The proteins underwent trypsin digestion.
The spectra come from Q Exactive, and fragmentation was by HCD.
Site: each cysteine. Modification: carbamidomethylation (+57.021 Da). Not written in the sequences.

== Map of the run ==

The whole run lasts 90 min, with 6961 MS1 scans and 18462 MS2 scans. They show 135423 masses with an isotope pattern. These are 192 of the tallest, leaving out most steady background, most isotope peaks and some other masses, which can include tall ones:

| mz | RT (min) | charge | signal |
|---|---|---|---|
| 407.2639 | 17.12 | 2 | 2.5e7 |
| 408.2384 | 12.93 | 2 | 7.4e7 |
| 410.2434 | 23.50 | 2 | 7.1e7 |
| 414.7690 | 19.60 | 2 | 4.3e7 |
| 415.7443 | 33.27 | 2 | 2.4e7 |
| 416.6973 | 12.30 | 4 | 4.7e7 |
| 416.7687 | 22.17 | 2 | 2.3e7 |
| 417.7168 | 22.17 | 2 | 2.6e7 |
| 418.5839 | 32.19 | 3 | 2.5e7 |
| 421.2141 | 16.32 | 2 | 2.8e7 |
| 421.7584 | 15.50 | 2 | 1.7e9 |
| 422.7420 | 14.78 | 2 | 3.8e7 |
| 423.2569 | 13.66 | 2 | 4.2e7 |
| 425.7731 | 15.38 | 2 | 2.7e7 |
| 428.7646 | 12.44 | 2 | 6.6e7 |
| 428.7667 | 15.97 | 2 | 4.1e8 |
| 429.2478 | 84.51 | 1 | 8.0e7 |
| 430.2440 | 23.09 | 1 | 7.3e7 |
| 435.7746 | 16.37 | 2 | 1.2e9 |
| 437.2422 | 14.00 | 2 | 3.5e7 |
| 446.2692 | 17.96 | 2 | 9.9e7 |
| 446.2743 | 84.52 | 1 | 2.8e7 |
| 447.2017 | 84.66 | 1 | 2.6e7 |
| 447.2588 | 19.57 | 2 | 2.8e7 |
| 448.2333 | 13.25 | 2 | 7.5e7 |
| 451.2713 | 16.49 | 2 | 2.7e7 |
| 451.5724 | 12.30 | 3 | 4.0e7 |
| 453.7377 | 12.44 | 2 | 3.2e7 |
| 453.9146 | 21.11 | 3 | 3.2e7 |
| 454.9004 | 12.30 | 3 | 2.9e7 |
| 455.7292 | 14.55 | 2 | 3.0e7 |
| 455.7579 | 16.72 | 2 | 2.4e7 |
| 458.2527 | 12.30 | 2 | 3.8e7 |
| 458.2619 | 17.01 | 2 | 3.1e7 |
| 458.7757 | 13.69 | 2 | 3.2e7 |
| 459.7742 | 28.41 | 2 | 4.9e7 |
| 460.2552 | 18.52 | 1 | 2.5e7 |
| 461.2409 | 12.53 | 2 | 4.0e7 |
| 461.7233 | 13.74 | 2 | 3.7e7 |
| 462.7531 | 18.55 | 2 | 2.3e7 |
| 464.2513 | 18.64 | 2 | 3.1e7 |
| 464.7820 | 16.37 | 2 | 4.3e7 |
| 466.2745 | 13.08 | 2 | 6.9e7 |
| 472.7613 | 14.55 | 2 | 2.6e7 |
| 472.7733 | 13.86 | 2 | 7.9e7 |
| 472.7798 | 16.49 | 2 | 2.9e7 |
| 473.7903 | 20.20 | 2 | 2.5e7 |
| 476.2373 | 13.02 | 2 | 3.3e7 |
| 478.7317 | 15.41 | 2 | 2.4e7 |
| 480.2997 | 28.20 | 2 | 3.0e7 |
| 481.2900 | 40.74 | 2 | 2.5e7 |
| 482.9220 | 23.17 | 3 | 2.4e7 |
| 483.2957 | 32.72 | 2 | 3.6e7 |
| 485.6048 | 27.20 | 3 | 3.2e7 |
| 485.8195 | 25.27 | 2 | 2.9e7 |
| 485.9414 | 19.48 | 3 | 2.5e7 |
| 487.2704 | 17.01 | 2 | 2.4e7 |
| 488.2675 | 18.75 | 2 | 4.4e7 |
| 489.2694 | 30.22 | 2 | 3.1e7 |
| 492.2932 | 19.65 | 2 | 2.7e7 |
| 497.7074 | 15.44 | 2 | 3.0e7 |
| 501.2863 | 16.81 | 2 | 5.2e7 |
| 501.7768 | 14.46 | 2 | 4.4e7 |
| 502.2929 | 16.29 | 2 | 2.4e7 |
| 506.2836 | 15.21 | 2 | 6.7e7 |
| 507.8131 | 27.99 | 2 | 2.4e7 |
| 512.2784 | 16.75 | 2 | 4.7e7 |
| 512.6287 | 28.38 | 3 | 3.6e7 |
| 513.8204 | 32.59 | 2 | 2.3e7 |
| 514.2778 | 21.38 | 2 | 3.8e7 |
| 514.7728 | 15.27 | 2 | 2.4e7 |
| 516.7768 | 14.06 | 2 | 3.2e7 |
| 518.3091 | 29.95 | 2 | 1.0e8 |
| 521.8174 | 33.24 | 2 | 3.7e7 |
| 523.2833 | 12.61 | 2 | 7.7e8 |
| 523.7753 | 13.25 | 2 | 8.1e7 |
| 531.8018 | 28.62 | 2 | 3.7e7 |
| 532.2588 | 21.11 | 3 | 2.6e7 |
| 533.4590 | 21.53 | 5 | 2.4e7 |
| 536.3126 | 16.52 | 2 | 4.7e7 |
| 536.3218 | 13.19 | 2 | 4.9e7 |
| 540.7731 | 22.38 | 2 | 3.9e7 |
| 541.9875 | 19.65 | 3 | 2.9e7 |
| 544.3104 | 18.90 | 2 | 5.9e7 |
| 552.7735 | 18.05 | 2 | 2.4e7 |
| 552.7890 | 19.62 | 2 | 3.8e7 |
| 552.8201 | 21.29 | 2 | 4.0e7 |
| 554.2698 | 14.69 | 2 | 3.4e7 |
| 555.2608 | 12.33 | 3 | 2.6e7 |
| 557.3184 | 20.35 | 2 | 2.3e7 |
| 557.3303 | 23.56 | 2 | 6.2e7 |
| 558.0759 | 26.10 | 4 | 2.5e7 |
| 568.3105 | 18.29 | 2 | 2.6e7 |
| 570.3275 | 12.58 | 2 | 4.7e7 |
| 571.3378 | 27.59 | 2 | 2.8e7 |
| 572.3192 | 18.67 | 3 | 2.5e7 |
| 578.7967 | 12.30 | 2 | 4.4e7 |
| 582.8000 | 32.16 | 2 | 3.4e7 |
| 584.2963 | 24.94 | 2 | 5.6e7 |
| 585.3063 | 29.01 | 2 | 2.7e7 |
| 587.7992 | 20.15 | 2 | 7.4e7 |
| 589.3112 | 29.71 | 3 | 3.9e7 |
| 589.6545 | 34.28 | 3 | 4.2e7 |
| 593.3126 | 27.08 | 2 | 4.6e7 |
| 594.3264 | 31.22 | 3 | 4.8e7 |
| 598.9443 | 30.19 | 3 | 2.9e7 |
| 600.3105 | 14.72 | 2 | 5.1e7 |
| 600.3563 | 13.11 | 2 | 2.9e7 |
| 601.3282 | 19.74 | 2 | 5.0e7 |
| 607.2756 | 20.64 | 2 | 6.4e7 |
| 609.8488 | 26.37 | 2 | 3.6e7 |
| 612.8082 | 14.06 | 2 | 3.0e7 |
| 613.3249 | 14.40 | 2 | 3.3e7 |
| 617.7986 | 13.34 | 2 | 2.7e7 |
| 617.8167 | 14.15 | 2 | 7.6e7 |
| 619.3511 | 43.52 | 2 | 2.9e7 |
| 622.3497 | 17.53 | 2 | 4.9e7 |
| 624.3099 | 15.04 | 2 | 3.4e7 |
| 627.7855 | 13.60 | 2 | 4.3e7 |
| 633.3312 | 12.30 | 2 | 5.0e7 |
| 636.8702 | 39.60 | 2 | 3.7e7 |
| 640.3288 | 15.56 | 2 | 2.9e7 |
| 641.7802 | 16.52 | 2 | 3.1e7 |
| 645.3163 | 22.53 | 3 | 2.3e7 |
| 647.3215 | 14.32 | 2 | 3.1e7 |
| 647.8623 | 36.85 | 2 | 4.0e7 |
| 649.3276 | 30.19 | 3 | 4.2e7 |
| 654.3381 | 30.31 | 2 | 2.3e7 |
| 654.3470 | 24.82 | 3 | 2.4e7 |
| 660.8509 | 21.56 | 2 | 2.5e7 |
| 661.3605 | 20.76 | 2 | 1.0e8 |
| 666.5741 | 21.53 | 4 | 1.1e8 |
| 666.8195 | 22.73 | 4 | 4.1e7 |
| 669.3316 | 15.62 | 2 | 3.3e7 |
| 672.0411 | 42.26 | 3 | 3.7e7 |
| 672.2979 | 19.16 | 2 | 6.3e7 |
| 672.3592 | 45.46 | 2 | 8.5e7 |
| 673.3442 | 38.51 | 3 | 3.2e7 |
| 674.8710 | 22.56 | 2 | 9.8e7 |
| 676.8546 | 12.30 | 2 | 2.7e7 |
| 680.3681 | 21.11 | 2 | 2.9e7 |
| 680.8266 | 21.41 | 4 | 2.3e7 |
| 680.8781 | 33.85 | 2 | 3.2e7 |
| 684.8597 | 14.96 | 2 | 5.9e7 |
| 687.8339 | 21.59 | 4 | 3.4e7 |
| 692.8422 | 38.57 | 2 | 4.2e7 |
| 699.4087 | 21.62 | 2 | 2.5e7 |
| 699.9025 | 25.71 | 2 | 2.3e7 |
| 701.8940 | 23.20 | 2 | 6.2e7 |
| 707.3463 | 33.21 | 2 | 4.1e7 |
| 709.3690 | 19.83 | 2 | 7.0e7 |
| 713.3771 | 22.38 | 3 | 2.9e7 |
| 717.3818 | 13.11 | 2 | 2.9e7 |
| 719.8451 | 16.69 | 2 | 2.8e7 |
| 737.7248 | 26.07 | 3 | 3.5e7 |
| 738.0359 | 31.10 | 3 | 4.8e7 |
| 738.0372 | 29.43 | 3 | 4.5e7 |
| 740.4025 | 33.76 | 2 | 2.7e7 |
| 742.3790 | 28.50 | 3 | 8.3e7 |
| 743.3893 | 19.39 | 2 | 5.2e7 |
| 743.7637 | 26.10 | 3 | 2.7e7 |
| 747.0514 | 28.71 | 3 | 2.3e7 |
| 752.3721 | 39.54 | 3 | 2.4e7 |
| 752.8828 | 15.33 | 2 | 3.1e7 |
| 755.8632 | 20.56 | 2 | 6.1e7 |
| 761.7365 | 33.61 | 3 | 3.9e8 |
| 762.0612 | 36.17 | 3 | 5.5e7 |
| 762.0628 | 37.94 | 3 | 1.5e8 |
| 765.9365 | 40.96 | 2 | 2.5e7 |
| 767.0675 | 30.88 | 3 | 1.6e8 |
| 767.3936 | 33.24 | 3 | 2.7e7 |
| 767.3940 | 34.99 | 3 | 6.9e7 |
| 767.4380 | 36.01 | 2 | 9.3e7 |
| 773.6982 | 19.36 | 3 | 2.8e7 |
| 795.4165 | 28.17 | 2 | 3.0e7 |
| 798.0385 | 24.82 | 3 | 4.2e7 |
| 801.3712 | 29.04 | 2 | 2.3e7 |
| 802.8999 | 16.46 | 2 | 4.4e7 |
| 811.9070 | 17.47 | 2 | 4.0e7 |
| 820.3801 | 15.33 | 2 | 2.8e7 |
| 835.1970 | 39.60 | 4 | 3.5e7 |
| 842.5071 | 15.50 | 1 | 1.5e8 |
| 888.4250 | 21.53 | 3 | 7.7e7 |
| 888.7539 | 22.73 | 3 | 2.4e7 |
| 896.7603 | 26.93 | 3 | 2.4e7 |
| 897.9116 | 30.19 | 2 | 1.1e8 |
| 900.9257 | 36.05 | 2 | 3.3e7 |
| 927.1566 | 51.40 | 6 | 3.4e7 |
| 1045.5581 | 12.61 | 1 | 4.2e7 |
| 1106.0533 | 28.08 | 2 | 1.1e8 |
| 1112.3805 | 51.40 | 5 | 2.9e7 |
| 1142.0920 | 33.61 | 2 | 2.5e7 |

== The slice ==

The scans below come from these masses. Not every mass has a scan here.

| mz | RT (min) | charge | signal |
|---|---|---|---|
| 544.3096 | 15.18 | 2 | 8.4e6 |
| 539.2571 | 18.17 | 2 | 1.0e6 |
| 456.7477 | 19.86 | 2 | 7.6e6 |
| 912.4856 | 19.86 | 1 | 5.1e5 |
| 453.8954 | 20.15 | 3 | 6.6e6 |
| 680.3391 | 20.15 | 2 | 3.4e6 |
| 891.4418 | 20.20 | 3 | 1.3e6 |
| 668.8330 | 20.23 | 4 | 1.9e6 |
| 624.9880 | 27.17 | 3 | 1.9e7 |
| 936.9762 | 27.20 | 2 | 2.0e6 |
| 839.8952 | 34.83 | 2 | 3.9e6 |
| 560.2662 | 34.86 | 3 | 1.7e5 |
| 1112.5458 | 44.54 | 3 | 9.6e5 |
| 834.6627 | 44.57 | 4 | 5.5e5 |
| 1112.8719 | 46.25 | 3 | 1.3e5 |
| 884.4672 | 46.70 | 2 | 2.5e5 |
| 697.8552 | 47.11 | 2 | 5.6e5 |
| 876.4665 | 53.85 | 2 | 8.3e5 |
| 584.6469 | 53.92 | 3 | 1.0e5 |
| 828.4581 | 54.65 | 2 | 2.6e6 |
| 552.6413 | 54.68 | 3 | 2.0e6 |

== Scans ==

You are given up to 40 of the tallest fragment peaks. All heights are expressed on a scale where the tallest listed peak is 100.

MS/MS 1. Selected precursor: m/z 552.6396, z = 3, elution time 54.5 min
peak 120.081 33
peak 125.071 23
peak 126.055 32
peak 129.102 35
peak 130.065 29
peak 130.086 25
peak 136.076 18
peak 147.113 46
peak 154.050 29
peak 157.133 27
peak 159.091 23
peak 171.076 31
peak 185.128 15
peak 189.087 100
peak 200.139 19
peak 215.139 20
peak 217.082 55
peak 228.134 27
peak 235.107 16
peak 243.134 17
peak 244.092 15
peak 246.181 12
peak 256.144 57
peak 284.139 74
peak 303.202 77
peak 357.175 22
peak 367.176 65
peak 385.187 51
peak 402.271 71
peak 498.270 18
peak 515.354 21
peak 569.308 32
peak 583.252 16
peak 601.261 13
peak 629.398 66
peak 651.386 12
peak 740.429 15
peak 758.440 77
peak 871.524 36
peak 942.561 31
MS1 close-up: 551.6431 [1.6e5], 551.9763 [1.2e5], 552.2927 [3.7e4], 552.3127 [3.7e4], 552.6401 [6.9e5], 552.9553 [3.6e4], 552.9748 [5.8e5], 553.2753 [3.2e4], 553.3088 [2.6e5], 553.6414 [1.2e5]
Proposed sequence: SEPWTLALENIVGVK, probability 99%
Annotation: 147.113 y1; 246.181 y2; 303.202 y3; 402.271 y4; 515.354 y5; 629.398 y6; 758.440 y7; 871.524 y8; 942.561 y9; 217.082 b2; 601.261 b5; 129.102 y1-H2O; 130.086 y1-NH3; 740.429 y7-H2O; 583.252 b5-H2O; 189.087 a2; 157.133 int(LA-CO); 185.128 int(LA); 200.139 int(NI-CO); 215.139 int(TL); 228.134 int(NI); 243.134 int(LE); 244.092 int(EN); 256.144 int(PW-CO); 284.139 int(PW); 357.175 int(LEN); 367.176 int(PWT-H2O); 385.187 int(PWT); 498.270 int(PWTL); 569.308 int(PWTLA); 159.091 Imm-W

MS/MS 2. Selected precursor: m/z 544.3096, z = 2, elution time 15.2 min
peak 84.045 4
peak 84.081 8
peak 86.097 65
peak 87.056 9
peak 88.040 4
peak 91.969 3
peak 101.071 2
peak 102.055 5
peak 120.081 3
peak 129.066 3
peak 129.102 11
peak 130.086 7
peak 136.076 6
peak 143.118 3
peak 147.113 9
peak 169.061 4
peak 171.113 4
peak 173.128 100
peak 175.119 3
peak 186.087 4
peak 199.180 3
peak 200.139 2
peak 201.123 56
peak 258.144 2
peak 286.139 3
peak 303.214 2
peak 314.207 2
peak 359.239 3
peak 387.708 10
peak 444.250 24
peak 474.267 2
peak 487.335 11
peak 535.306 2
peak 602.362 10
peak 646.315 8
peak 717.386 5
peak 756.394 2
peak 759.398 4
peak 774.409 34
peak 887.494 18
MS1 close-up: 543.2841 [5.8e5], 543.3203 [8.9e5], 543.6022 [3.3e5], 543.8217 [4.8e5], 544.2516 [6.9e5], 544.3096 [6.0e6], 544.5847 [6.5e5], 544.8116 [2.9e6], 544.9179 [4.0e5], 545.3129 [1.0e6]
Proposed sequence: SLLGDDALRK, probability 99%
Annotation: 147.113 y1; 303.214 y2; 487.335 y4; 602.362 y5; 717.386 y6; 774.409 y7; 387.708 y7++; 887.494 y8; 444.250 y8++; 201.123 b2; 314.207 b3; 129.102 y1-H2O; 130.086 y1-NH3; 756.394 y7-H2O; 173.128 a2; 535.306 precursor-H2O++; 143.118 int(LG-CO); 171.113 int(LG); 286.139 int(LGD); 84.081 Imm-K-NH3; 86.097 Imm-L/I; 88.040 Imm-D

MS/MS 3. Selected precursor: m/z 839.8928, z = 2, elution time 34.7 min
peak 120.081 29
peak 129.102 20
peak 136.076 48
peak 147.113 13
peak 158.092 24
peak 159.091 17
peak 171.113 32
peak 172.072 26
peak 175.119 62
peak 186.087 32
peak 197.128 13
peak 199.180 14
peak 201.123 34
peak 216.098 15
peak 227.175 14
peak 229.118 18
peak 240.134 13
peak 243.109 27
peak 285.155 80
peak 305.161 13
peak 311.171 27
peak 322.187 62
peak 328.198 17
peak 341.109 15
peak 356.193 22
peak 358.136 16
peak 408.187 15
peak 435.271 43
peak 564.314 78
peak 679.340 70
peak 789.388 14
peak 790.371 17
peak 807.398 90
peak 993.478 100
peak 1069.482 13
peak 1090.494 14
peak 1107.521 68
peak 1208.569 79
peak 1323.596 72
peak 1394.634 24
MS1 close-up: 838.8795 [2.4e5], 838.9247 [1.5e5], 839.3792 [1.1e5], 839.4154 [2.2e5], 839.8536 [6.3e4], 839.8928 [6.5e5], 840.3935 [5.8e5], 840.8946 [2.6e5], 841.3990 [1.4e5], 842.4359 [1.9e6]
Proposed sequence: LGNADTNWQDEIFR, probability 99%
Annotation: 175.119 y1; 322.187 y2; 435.271 y3; 564.314 y4; 679.340 y5; 807.398 y6; 993.478 y7; 1107.521 y8; 1208.569 y9; 1323.596 y10; 1394.634 y11; 171.113 b2; 285.155 b3; 356.193 b4; 158.092 y1-NH3; 305.161 y2-NH3; 789.388 y6-H2O; 790.371 y6-NH3; 1090.494 y8-NH3; 328.198 a4; 172.072 int(GN); 186.087 int(NA); 216.098 int(TN); 243.109 int(GNA); 358.136 int(GNAD); 120.081 Imm-F; 159.091 Imm-W

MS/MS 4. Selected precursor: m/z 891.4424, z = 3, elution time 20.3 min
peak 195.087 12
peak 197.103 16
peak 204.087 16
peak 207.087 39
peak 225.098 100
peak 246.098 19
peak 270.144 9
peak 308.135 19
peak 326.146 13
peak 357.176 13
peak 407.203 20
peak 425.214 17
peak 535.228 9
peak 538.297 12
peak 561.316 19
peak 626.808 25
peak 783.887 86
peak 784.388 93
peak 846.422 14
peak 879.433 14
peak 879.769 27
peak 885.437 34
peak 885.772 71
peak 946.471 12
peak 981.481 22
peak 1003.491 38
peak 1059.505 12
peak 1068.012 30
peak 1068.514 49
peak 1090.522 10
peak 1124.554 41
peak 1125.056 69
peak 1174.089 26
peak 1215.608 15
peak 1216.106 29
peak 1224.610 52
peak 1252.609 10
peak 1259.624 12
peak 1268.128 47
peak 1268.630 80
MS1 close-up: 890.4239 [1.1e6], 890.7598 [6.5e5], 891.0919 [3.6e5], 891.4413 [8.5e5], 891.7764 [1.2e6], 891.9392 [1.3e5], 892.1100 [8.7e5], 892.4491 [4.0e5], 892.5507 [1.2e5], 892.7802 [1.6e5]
Proposed sequence: HSTVLENLPDKADRDQYELLCR, probability 99%
Annotation: 561.316 y4; 981.481 y7; 1252.609 y9; 626.808 y9++; 783.887 y12++; 946.471 y15++; 1003.491 y16++; 1068.012 y17++; 1124.554 y18++; 1174.089 y19++; 1224.610 y20++; 1268.128 y21++; 225.098 b2; 326.146 b3; 425.214 b4; 538.297 b5; 846.422 b15++; 1059.505 y17-NH3++; 1215.608 y20-H2O++; 1216.106 y20-NH3++; 1259.624 y21-NH3++; 207.087 b2-H2O; 308.135 b3-H2O; 407.203 b4-H2O; 197.103 a2; 885.437 precursor-H2O+++; 885.772 precursor-NH3+++; 357.176 int(LEN); 784.388 y12++ isotope; 1068.514 y17++ isotope; 1125.056 y18++ isotope; 1268.630 y21++ isotope

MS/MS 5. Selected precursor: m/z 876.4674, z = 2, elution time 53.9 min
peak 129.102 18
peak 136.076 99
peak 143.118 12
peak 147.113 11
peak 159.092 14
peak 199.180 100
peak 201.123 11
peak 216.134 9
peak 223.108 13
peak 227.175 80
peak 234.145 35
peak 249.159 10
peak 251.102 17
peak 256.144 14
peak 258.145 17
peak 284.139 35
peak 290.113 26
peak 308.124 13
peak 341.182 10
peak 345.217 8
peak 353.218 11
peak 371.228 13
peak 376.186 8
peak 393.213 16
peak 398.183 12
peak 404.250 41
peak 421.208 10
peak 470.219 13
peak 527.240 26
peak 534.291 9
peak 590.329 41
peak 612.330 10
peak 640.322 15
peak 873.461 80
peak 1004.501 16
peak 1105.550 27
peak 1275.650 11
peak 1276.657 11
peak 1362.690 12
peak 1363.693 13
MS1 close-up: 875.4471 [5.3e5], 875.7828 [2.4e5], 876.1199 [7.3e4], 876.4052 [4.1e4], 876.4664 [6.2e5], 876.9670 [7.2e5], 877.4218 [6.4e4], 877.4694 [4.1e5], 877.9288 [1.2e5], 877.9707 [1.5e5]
Proposed sequence: LLYSGITMPWWGISK, probability 99%
Annotation: 147.113 y1; 234.145 y2; 404.250 y4; 590.329 y5; 873.461 y7; 1004.501 y8; 1105.550 y9; 1275.650 y11; 1362.690 y12; 227.175 b2; 534.291 b5; 129.102 y1-H2O; 216.134 y2-H2O; 199.180 a2; 201.123 int(IS); 223.108 int(YS-CO); 251.102 int(YS); 256.144 int(PW-CO); 258.145 int(SGI); 284.139 int(PW); 290.113 int(YSG-H2O); 308.124 int(YSG); 421.208 int(LYSG); 470.219 int(PWW); 527.240 int(PWWG); 640.322 int(PWWGI); 136.076 Imm-Y; 159.092 Imm-W; 1276.657 y11 isotope; 1363.693 y12 isotope

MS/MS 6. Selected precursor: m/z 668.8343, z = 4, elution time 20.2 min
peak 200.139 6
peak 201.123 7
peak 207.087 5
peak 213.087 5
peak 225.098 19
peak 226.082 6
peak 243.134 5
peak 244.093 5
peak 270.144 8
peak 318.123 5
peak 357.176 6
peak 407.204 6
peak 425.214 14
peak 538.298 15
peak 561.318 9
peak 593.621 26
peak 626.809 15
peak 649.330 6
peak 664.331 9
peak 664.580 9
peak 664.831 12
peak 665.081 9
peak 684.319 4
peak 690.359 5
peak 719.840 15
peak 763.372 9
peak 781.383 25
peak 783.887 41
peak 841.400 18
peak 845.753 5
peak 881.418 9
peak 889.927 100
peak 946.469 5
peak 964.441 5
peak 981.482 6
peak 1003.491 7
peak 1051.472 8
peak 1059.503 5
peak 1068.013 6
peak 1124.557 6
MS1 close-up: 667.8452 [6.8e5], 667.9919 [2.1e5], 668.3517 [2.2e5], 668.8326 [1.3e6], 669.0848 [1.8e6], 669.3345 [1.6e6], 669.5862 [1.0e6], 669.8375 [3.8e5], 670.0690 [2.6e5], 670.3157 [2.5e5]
Same neutral mass as scan 4, in a different charge state and at about the same time. The peaks in common include that scan's y4, y7, y9++, y12++, y15++, y16++, y17++ and y18++.
Proposed sequence: HSTVLENLPDKADRDQYELLCR, probability 99%
Annotation: 561.318 y4; 690.359 y5; 981.482 y7; 626.809 y9++; 684.319 y10++; 719.840 y11++; 783.887 y12++; 841.400 y13++; 889.927 y14++; 593.621 y14+++; 946.469 y15++; 1003.491 y16++; 1068.013 y17++; 1124.557 y18++; 845.753 y21+++; 225.098 b2; 425.214 b4; 538.298 b5; 781.383 b7; 318.123 y2-NH3; 881.418 y14-NH3++; 1059.503 y17-NH3++; 207.087 b2-H2O; 407.204 b4-H2O; 649.330 b6-H2O; 763.372 b7-H2O; 664.331 precursor-H2O++++; 664.580 precursor-NH3++++; 200.139 int(KA); 201.123 int(TV); 213.087 int(PD); 226.082 int(EN-H2O); 243.134 int(LE); 244.093 int(EN); 357.176 int(LEN); 664.831 precursor-NH3++++ isotope; 665.081 precursor-NH3++++ 2nd isotope

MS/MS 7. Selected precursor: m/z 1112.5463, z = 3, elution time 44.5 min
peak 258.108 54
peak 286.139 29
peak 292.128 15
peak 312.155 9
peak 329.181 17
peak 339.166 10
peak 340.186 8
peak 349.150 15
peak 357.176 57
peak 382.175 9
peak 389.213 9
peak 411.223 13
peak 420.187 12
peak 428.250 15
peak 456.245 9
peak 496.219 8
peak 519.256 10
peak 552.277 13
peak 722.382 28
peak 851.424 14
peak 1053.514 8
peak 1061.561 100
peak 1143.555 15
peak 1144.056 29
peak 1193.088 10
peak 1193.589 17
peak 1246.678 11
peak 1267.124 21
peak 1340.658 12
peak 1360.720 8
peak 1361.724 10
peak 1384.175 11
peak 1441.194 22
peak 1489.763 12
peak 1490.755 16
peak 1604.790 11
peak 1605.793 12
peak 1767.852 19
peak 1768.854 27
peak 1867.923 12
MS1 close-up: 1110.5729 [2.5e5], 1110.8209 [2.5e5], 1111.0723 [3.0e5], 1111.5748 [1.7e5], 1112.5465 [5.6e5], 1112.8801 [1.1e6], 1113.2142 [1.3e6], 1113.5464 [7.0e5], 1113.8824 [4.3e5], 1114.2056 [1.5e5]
Proposed sequence: VGEAVNSFFVYQQVYDENGKPIEGLYVDR, probability 99%
Annotation: 389.213 y3; 552.277 y4; 722.382 y6; 851.424 y7; 1061.561 y9; 1246.678 y11; 1360.720 y12; 1489.763 y13; 1604.790 y14; 1767.852 y15; 1143.555 y19++; 1193.088 y20++; 286.139 b3; 357.176 b4; 456.245 b5; 1053.514 y18-NH3++; 339.166 b4-H2O; 1384.175 b25-NH3++; 329.181 a4; 428.250 a5; 258.108 int(GEA); 292.128 int(YQ); 340.186 int(PIE); 349.150 int(NSF); 382.175 int(SFF); 420.187 int(YQQ); 496.219 int(NSFF); 519.256 int(VYQQ); 1144.056 y19++ isotope; 1193.589 y20++ isotope; 1361.724 y12 isotope; 1490.755 y13 isotope; 1605.793 y14 isotope; 1768.854 y15 isotope

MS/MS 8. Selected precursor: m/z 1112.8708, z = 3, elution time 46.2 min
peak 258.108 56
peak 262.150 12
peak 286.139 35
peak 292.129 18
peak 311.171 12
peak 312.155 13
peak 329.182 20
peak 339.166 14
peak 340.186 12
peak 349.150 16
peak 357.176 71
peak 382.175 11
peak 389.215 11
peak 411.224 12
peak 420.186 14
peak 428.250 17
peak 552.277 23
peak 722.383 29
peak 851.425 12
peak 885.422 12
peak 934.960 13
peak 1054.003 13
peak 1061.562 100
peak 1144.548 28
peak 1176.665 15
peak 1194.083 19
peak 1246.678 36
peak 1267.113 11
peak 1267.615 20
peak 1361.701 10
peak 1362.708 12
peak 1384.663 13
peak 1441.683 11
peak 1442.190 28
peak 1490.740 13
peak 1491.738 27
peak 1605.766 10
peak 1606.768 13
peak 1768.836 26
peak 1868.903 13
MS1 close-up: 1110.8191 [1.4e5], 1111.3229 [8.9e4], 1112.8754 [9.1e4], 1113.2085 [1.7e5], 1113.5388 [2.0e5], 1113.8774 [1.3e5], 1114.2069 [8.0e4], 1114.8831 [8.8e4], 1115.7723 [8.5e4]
Relative to scan 7, the neutral mass is about 0.97 Da heavier. Shared peaks include scan 7's b3, b4, y3, y4, y6, y7, y9 and y11. Shifted by that mass: scan 7's y12 to 1361.701, y13 to 1490.740, y14 to 1605.766, y15 to 1768.836.
Proposed sequence: VGEAVNSFFVYQQVYDEN[+0.9840]GKPIEGLYVDR, probability 90%
Annotation: 389.215 y3; 552.277 y4; 722.383 y6; 851.425 y7; 1061.562 y9; 1246.678 y11; 1361.701 y12; 1490.740 y13; 1605.766 y14; 1768.836 y15; 1267.113 y21++; 286.139 b3; 357.176 b4; 1054.003 y18-NH3++; 339.166 b4-H2O; 1384.663 b25-NH3++; 329.182 a4; 258.108 int(GEA); 292.129 int(YQ); 340.186 int(PIE); 349.150 int(NSF); 382.175 int(SFF); 420.186 int(YQQ); 1267.615 y21++ isotope; 1362.708 y12 isotope; 1606.768 y14 isotope

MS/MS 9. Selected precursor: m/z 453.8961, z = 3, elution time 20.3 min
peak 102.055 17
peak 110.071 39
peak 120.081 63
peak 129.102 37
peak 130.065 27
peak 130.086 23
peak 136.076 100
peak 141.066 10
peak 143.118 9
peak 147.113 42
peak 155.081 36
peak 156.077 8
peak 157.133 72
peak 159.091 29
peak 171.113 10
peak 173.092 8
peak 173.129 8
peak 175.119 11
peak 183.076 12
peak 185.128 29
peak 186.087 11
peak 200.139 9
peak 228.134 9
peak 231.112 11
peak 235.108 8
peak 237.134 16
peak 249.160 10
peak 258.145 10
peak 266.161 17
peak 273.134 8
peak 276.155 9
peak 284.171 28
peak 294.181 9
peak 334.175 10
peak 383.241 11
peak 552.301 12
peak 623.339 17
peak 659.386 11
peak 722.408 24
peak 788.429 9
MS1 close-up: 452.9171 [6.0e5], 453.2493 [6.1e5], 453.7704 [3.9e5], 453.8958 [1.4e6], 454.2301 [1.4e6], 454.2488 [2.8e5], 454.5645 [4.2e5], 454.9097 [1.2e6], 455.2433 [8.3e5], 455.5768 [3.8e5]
Proposed sequence: EAANWEYLVHK, probability 95%
Annotation: 147.113 y1; 284.171 y2; 383.241 y3; 659.386 y5; 788.429 y6; 129.102 y1-H2O; 130.086 y1-NH3; 266.161 y2-H2O; 183.076 b2-H2O; 102.055 a1; 173.092 a2; 110.071 Imm-H; 136.076 Imm-Y; 159.091 Imm-W

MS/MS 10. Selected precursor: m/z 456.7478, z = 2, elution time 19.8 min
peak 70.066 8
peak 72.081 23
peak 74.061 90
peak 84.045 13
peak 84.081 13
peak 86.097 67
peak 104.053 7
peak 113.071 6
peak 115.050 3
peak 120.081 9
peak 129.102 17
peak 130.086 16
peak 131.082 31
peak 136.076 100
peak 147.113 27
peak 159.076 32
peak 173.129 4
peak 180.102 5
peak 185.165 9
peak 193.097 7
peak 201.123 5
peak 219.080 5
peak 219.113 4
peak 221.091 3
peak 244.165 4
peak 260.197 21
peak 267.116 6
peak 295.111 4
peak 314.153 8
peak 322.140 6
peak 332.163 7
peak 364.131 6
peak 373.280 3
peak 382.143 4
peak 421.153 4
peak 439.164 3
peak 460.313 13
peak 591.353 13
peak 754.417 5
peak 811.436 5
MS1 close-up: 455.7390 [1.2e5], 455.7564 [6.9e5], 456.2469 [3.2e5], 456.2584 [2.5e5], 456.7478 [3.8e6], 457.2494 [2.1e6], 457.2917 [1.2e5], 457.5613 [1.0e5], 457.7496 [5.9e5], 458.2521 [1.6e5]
Proposed sequence: TGYMSIIK, probability 99%
Annotation: 147.113 y1; 260.197 y2; 373.280 y3; 460.313 y4; 591.353 y5; 754.417 y6; 811.436 y7; 159.076 b2; 322.140 b3; 129.102 y1-H2O; 130.086 y1-NH3; 74.061 a1; 131.082 a2; 173.129 int(SI-CO); 193.097 int(GY-CO); 201.123 int(SI); 219.080 int(MS); 221.091 int(GY); 267.116 int(YM-CO); 295.111 int(YM); 314.153 int(MSI-H2O); 332.163 int(MSI); 364.131 int(YMS-H2O); 382.143 int(YMS); 439.164 int(GYMS); 84.081 Imm-K-NH3; 86.097 Imm-L/I; 104.053 Imm-M; 136.076 Imm-Y

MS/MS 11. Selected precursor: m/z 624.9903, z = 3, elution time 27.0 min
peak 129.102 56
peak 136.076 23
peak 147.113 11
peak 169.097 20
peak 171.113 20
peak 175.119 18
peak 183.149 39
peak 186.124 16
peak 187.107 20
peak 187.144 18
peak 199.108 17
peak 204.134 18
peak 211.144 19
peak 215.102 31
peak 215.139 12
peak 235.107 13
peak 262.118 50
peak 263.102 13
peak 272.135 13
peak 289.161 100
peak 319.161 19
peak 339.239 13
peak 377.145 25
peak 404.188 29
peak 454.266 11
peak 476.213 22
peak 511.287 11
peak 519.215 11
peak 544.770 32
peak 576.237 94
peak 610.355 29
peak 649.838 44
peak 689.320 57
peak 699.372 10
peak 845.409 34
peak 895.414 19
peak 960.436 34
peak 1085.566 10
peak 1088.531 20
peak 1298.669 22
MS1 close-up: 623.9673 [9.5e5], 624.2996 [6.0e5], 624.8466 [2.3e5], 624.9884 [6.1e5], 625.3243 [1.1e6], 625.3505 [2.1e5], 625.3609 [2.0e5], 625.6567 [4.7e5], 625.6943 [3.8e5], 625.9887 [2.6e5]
Proposed sequence: VDFNVPIKDGVIGDDNR, probability 99%
Annotation: 175.119 y1; 289.161 y2; 404.188 y3; 519.215 y4; 576.237 y5; 689.320 y6; 845.409 y8; 960.436 y9; 1088.531 y10; 544.770 y10++; 1298.669 y12; 649.838 y12++; 699.372 y13++; 215.102 b2; 476.213 b4; 1085.566 b10; 272.135 y2-NH3; 187.107 a2; 171.113 int(IG); 183.149 int(PI-CO); 211.144 int(PI); 235.107 int(DF-CO); 262.118 int(FN); 263.102 int(DF); 339.239 int(PIK); 377.145 int(DFN); 454.266 int(PIKD); 511.287 int(PIKDG); 610.355 int(PIKDGV)

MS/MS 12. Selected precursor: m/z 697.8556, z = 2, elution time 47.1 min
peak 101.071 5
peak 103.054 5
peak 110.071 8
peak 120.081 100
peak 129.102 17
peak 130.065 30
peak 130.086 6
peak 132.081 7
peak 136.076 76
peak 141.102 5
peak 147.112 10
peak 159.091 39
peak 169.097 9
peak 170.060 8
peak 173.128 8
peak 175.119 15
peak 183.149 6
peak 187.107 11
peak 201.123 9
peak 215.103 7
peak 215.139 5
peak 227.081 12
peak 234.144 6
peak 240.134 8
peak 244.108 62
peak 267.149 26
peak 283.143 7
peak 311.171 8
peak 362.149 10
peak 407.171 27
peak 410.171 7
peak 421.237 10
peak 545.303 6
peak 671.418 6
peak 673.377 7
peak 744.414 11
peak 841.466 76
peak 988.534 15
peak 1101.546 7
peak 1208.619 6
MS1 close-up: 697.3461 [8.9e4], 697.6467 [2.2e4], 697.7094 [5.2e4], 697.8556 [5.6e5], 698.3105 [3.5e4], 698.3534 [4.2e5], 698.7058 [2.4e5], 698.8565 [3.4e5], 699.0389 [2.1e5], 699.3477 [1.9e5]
Proposed sequence: WGYFPAAALGWR, probability 99%
Annotation: 175.119 y1; 673.377 y6; 744.414 y7; 841.466 y8; 421.237 y8++; 988.534 y9; 1208.619 y11; 244.108 b2; 407.171 b3; 141.102 int(PA-CO); 169.097 int(PA); 240.134 int(PAA); 311.171 int(PAAA); 120.081 Imm-F; 136.076 Imm-Y; 159.091 Imm-W

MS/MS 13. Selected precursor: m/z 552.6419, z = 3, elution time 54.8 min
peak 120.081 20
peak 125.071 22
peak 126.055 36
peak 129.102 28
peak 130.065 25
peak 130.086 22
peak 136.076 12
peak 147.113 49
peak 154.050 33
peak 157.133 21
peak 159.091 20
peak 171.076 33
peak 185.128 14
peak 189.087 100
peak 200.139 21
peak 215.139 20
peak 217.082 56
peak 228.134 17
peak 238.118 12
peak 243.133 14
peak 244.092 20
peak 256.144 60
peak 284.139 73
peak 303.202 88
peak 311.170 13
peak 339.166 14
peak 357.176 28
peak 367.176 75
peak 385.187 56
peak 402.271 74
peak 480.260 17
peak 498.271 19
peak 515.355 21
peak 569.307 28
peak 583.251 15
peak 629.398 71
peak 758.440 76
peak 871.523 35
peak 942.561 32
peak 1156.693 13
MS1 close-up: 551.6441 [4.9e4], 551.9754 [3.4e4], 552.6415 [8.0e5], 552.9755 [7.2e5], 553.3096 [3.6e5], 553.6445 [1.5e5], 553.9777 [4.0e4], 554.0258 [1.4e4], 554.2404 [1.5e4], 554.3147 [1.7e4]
Same precursor as scan 1 and at about the same time. The peaks in common include that scan's y1, y3, y4, y5, y6, y7, y8 and y9.
Proposed sequence: SEPWTLALENIVGVK, probability 99%
Annotation: 147.113 y1; 303.202 y3; 402.271 y4; 515.355 y5; 629.398 y6; 758.440 y7; 871.523 y8; 942.561 y9; 1156.693 y11; 217.082 b2; 129.102 y1-H2O; 130.086 y1-NH3; 583.251 b5-H2O; 189.087 a2; 157.133 int(LA-CO); 185.128 int(LA); 200.139 int(NI-CO); 215.139 int(TL); 228.134 int(NI); 243.133 int(LE); 244.092 int(EN); 256.144 int(PW-CO); 284.139 int(PW); 339.166 int(LEN-H2O); 357.176 int(LEN); 367.176 int(PWT-H2O); 385.187 int(PWT); 498.271 int(PWTL); 569.307 int(PWTLA); 159.091 Imm-W

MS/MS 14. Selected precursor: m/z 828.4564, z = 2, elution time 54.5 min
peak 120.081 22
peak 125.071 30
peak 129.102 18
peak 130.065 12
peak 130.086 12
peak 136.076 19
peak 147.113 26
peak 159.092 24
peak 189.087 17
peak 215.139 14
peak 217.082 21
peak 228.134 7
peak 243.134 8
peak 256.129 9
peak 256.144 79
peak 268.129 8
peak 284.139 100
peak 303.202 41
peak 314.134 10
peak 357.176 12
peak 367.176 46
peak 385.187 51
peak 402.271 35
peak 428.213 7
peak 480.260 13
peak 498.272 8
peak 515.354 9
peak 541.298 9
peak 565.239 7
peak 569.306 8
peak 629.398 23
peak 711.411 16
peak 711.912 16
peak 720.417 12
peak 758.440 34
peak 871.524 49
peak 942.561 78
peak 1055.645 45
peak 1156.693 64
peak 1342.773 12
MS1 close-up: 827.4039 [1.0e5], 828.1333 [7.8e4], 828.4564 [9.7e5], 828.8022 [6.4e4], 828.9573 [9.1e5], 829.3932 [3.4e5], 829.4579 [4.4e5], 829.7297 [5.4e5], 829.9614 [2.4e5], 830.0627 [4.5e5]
The same neutral mass as scan 1, in a different charge state and at about the same time. Recurring here: scan 1's y1, y3, y4, y5, y6, y7, y8 and y9.
Proposed sequence: SEPWTLALENIVGVK, probability 99%
Annotation: 147.113 y1; 303.202 y3; 402.271 y4; 515.354 y5; 629.398 y6; 758.440 y7; 871.524 y8; 942.561 y9; 1055.645 y10; 1156.693 y11; 1342.773 y12; 720.417 y13++; 217.082 b2; 314.134 b3; 129.102 y1-H2O; 130.086 y1-NH3; 711.411 y13-H2O++; 189.087 a2; 215.139 int(TL); 228.134 int(NI); 243.134 int(LE); 256.144 int(PW-CO); 284.139 int(PW); 357.176 int(LEN); 367.176 int(PWT-H2O); 385.187 int(PWT); 428.213 int(ALEN); 498.272 int(PWTL); 569.306 int(PWTLA); 159.092 Imm-W; 711.912 y13-H2O++ isotope

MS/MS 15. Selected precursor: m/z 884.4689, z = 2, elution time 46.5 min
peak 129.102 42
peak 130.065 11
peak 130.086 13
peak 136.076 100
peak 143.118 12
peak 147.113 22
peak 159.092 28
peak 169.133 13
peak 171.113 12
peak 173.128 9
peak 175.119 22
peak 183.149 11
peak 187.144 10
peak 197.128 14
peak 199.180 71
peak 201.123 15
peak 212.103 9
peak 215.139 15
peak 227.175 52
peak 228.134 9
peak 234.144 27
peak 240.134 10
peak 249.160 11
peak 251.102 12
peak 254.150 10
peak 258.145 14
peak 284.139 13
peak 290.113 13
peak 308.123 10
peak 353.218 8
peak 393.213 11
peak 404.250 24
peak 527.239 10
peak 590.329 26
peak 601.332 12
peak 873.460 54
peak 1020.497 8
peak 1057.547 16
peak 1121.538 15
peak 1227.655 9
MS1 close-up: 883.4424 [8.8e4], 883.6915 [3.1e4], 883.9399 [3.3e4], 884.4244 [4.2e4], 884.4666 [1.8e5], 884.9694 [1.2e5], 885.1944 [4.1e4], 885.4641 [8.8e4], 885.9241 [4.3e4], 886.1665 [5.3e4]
Relative to scan 5, this peptide measures about 16.00 Da heavier. Recurring here: scan 5's b2, y1, y2, y4, y5 and y7. Moved by the same mass: scan 5's y8 to 1020.497, y9 to 1121.538.
Proposed sequence: LLYSGITM[+15.9949]PWWGISK, probability 99%
Annotation: 147.113 y1; 234.144 y2; 404.250 y4; 590.329 y5; 873.460 y7; 1020.497 y8; 1121.538 y9; 227.175 b2; 129.102 y1-H2O; 130.086 y1-NH3; 1057.547 y9-CH4SO; 1227.655 y11-CH4SO; 199.180 a2; 143.118 int(GI-CO); 171.113 int(GI); 173.128 int(IS-CO); 187.144 int(IT-CO); 197.128 int(IT-H2O); 201.123 int(IS); 215.139 int(IT); 240.134 int(SGI-H2O); 251.102 int(YS); 258.145 int(SGI); 284.139 int(PW); 290.113 int(YSG-H2O); 308.123 int(YSG); 527.239 int(PWWG); 136.076 Imm-Y; 159.092 Imm-W

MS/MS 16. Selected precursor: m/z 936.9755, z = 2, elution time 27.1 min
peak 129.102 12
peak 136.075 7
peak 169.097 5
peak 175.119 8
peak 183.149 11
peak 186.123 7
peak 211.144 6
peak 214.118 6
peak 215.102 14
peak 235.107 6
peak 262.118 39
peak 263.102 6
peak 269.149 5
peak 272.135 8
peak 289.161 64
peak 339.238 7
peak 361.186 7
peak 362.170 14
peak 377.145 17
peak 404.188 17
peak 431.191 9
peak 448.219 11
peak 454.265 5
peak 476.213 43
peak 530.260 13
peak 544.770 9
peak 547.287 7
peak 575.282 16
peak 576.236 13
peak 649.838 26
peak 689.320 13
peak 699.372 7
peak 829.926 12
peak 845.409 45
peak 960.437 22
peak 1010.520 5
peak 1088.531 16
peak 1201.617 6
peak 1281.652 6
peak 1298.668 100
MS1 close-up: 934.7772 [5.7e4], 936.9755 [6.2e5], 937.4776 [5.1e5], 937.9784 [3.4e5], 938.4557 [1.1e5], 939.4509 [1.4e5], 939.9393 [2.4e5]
Same neutral mass as scan 11, at another charge and at about the same time. The peaks in common include that scan's y6, y8, y9, y10, y10++, y12, y12++ and y13++.
Proposed sequence: VDFNVPIKDGVIGDDNR, probability 99%
Annotation: 175.119 y1; 289.161 y2; 404.188 y3; 576.236 y5; 689.320 y6; 845.409 y8; 960.437 y9; 1088.531 y10; 544.770 y10++; 1201.617 y11; 1298.668 y12; 649.838 y12++; 699.372 y13++; 829.926 y15++; 215.102 b2; 362.170 b3; 476.213 b4; 575.282 b5; 272.135 y2-NH3; 1281.652 y12-NH3; 1010.520 b9-H2O; 448.219 a4; 547.287 a5; 183.149 int(PI-CO); 186.123 int(NV-CO); 211.144 int(PI); 214.118 int(NV); 235.107 int(DF-CO); 262.118 int(FN); 263.102 int(DF); 339.238 int(PIK); 361.186 int(FNV); 377.145 int(DFN); 454.265 int(PIKD)

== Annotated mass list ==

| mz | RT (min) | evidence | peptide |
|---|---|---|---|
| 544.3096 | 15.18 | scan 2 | SLLGDDALRK |
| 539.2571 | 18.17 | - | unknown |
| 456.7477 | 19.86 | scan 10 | TGYMSIIK |
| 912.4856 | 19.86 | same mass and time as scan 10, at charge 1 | TGYMSIIK |
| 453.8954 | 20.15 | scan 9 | EAANWEYLVHK |
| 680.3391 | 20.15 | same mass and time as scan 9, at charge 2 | EAANWEYLVHK |
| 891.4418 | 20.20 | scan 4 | HSTVLENLPDKADRDQYELLCR |
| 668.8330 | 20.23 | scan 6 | HSTVLENLPDKADRDQYELLCR |
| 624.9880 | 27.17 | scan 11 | VDFNVPIKDGVIGDDNR |
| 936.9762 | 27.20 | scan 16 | VDFNVPIKDGVIGDDNR |
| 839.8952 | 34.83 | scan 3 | LGNADTNWQDEIFR |
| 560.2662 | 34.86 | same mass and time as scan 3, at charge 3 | LGNADTNWQDEIFR |
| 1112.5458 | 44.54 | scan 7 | VGEAVNSFFVYQQVYDENGKPIEGLYVDR |
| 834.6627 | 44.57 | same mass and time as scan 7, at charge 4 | VGEAVNSFFVYQQVYDENGKPIEGLYVDR |
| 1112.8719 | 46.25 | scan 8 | VGEAVNSFFVYQQVYDEN[+0.9840]GKPIEGLYVDR |
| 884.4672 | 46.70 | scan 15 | LLYSGITM[+15.9949]PWWGISK |
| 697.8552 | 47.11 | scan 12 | WGYFPAAALGWR |
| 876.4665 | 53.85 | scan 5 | LLYSGITMPWWGISK |
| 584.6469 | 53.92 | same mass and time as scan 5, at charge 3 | LLYSGITMPWWGISK |
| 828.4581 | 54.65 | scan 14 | SEPWTLALENIVGVK |
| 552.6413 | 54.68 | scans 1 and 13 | SEPWTLALENIVGVK |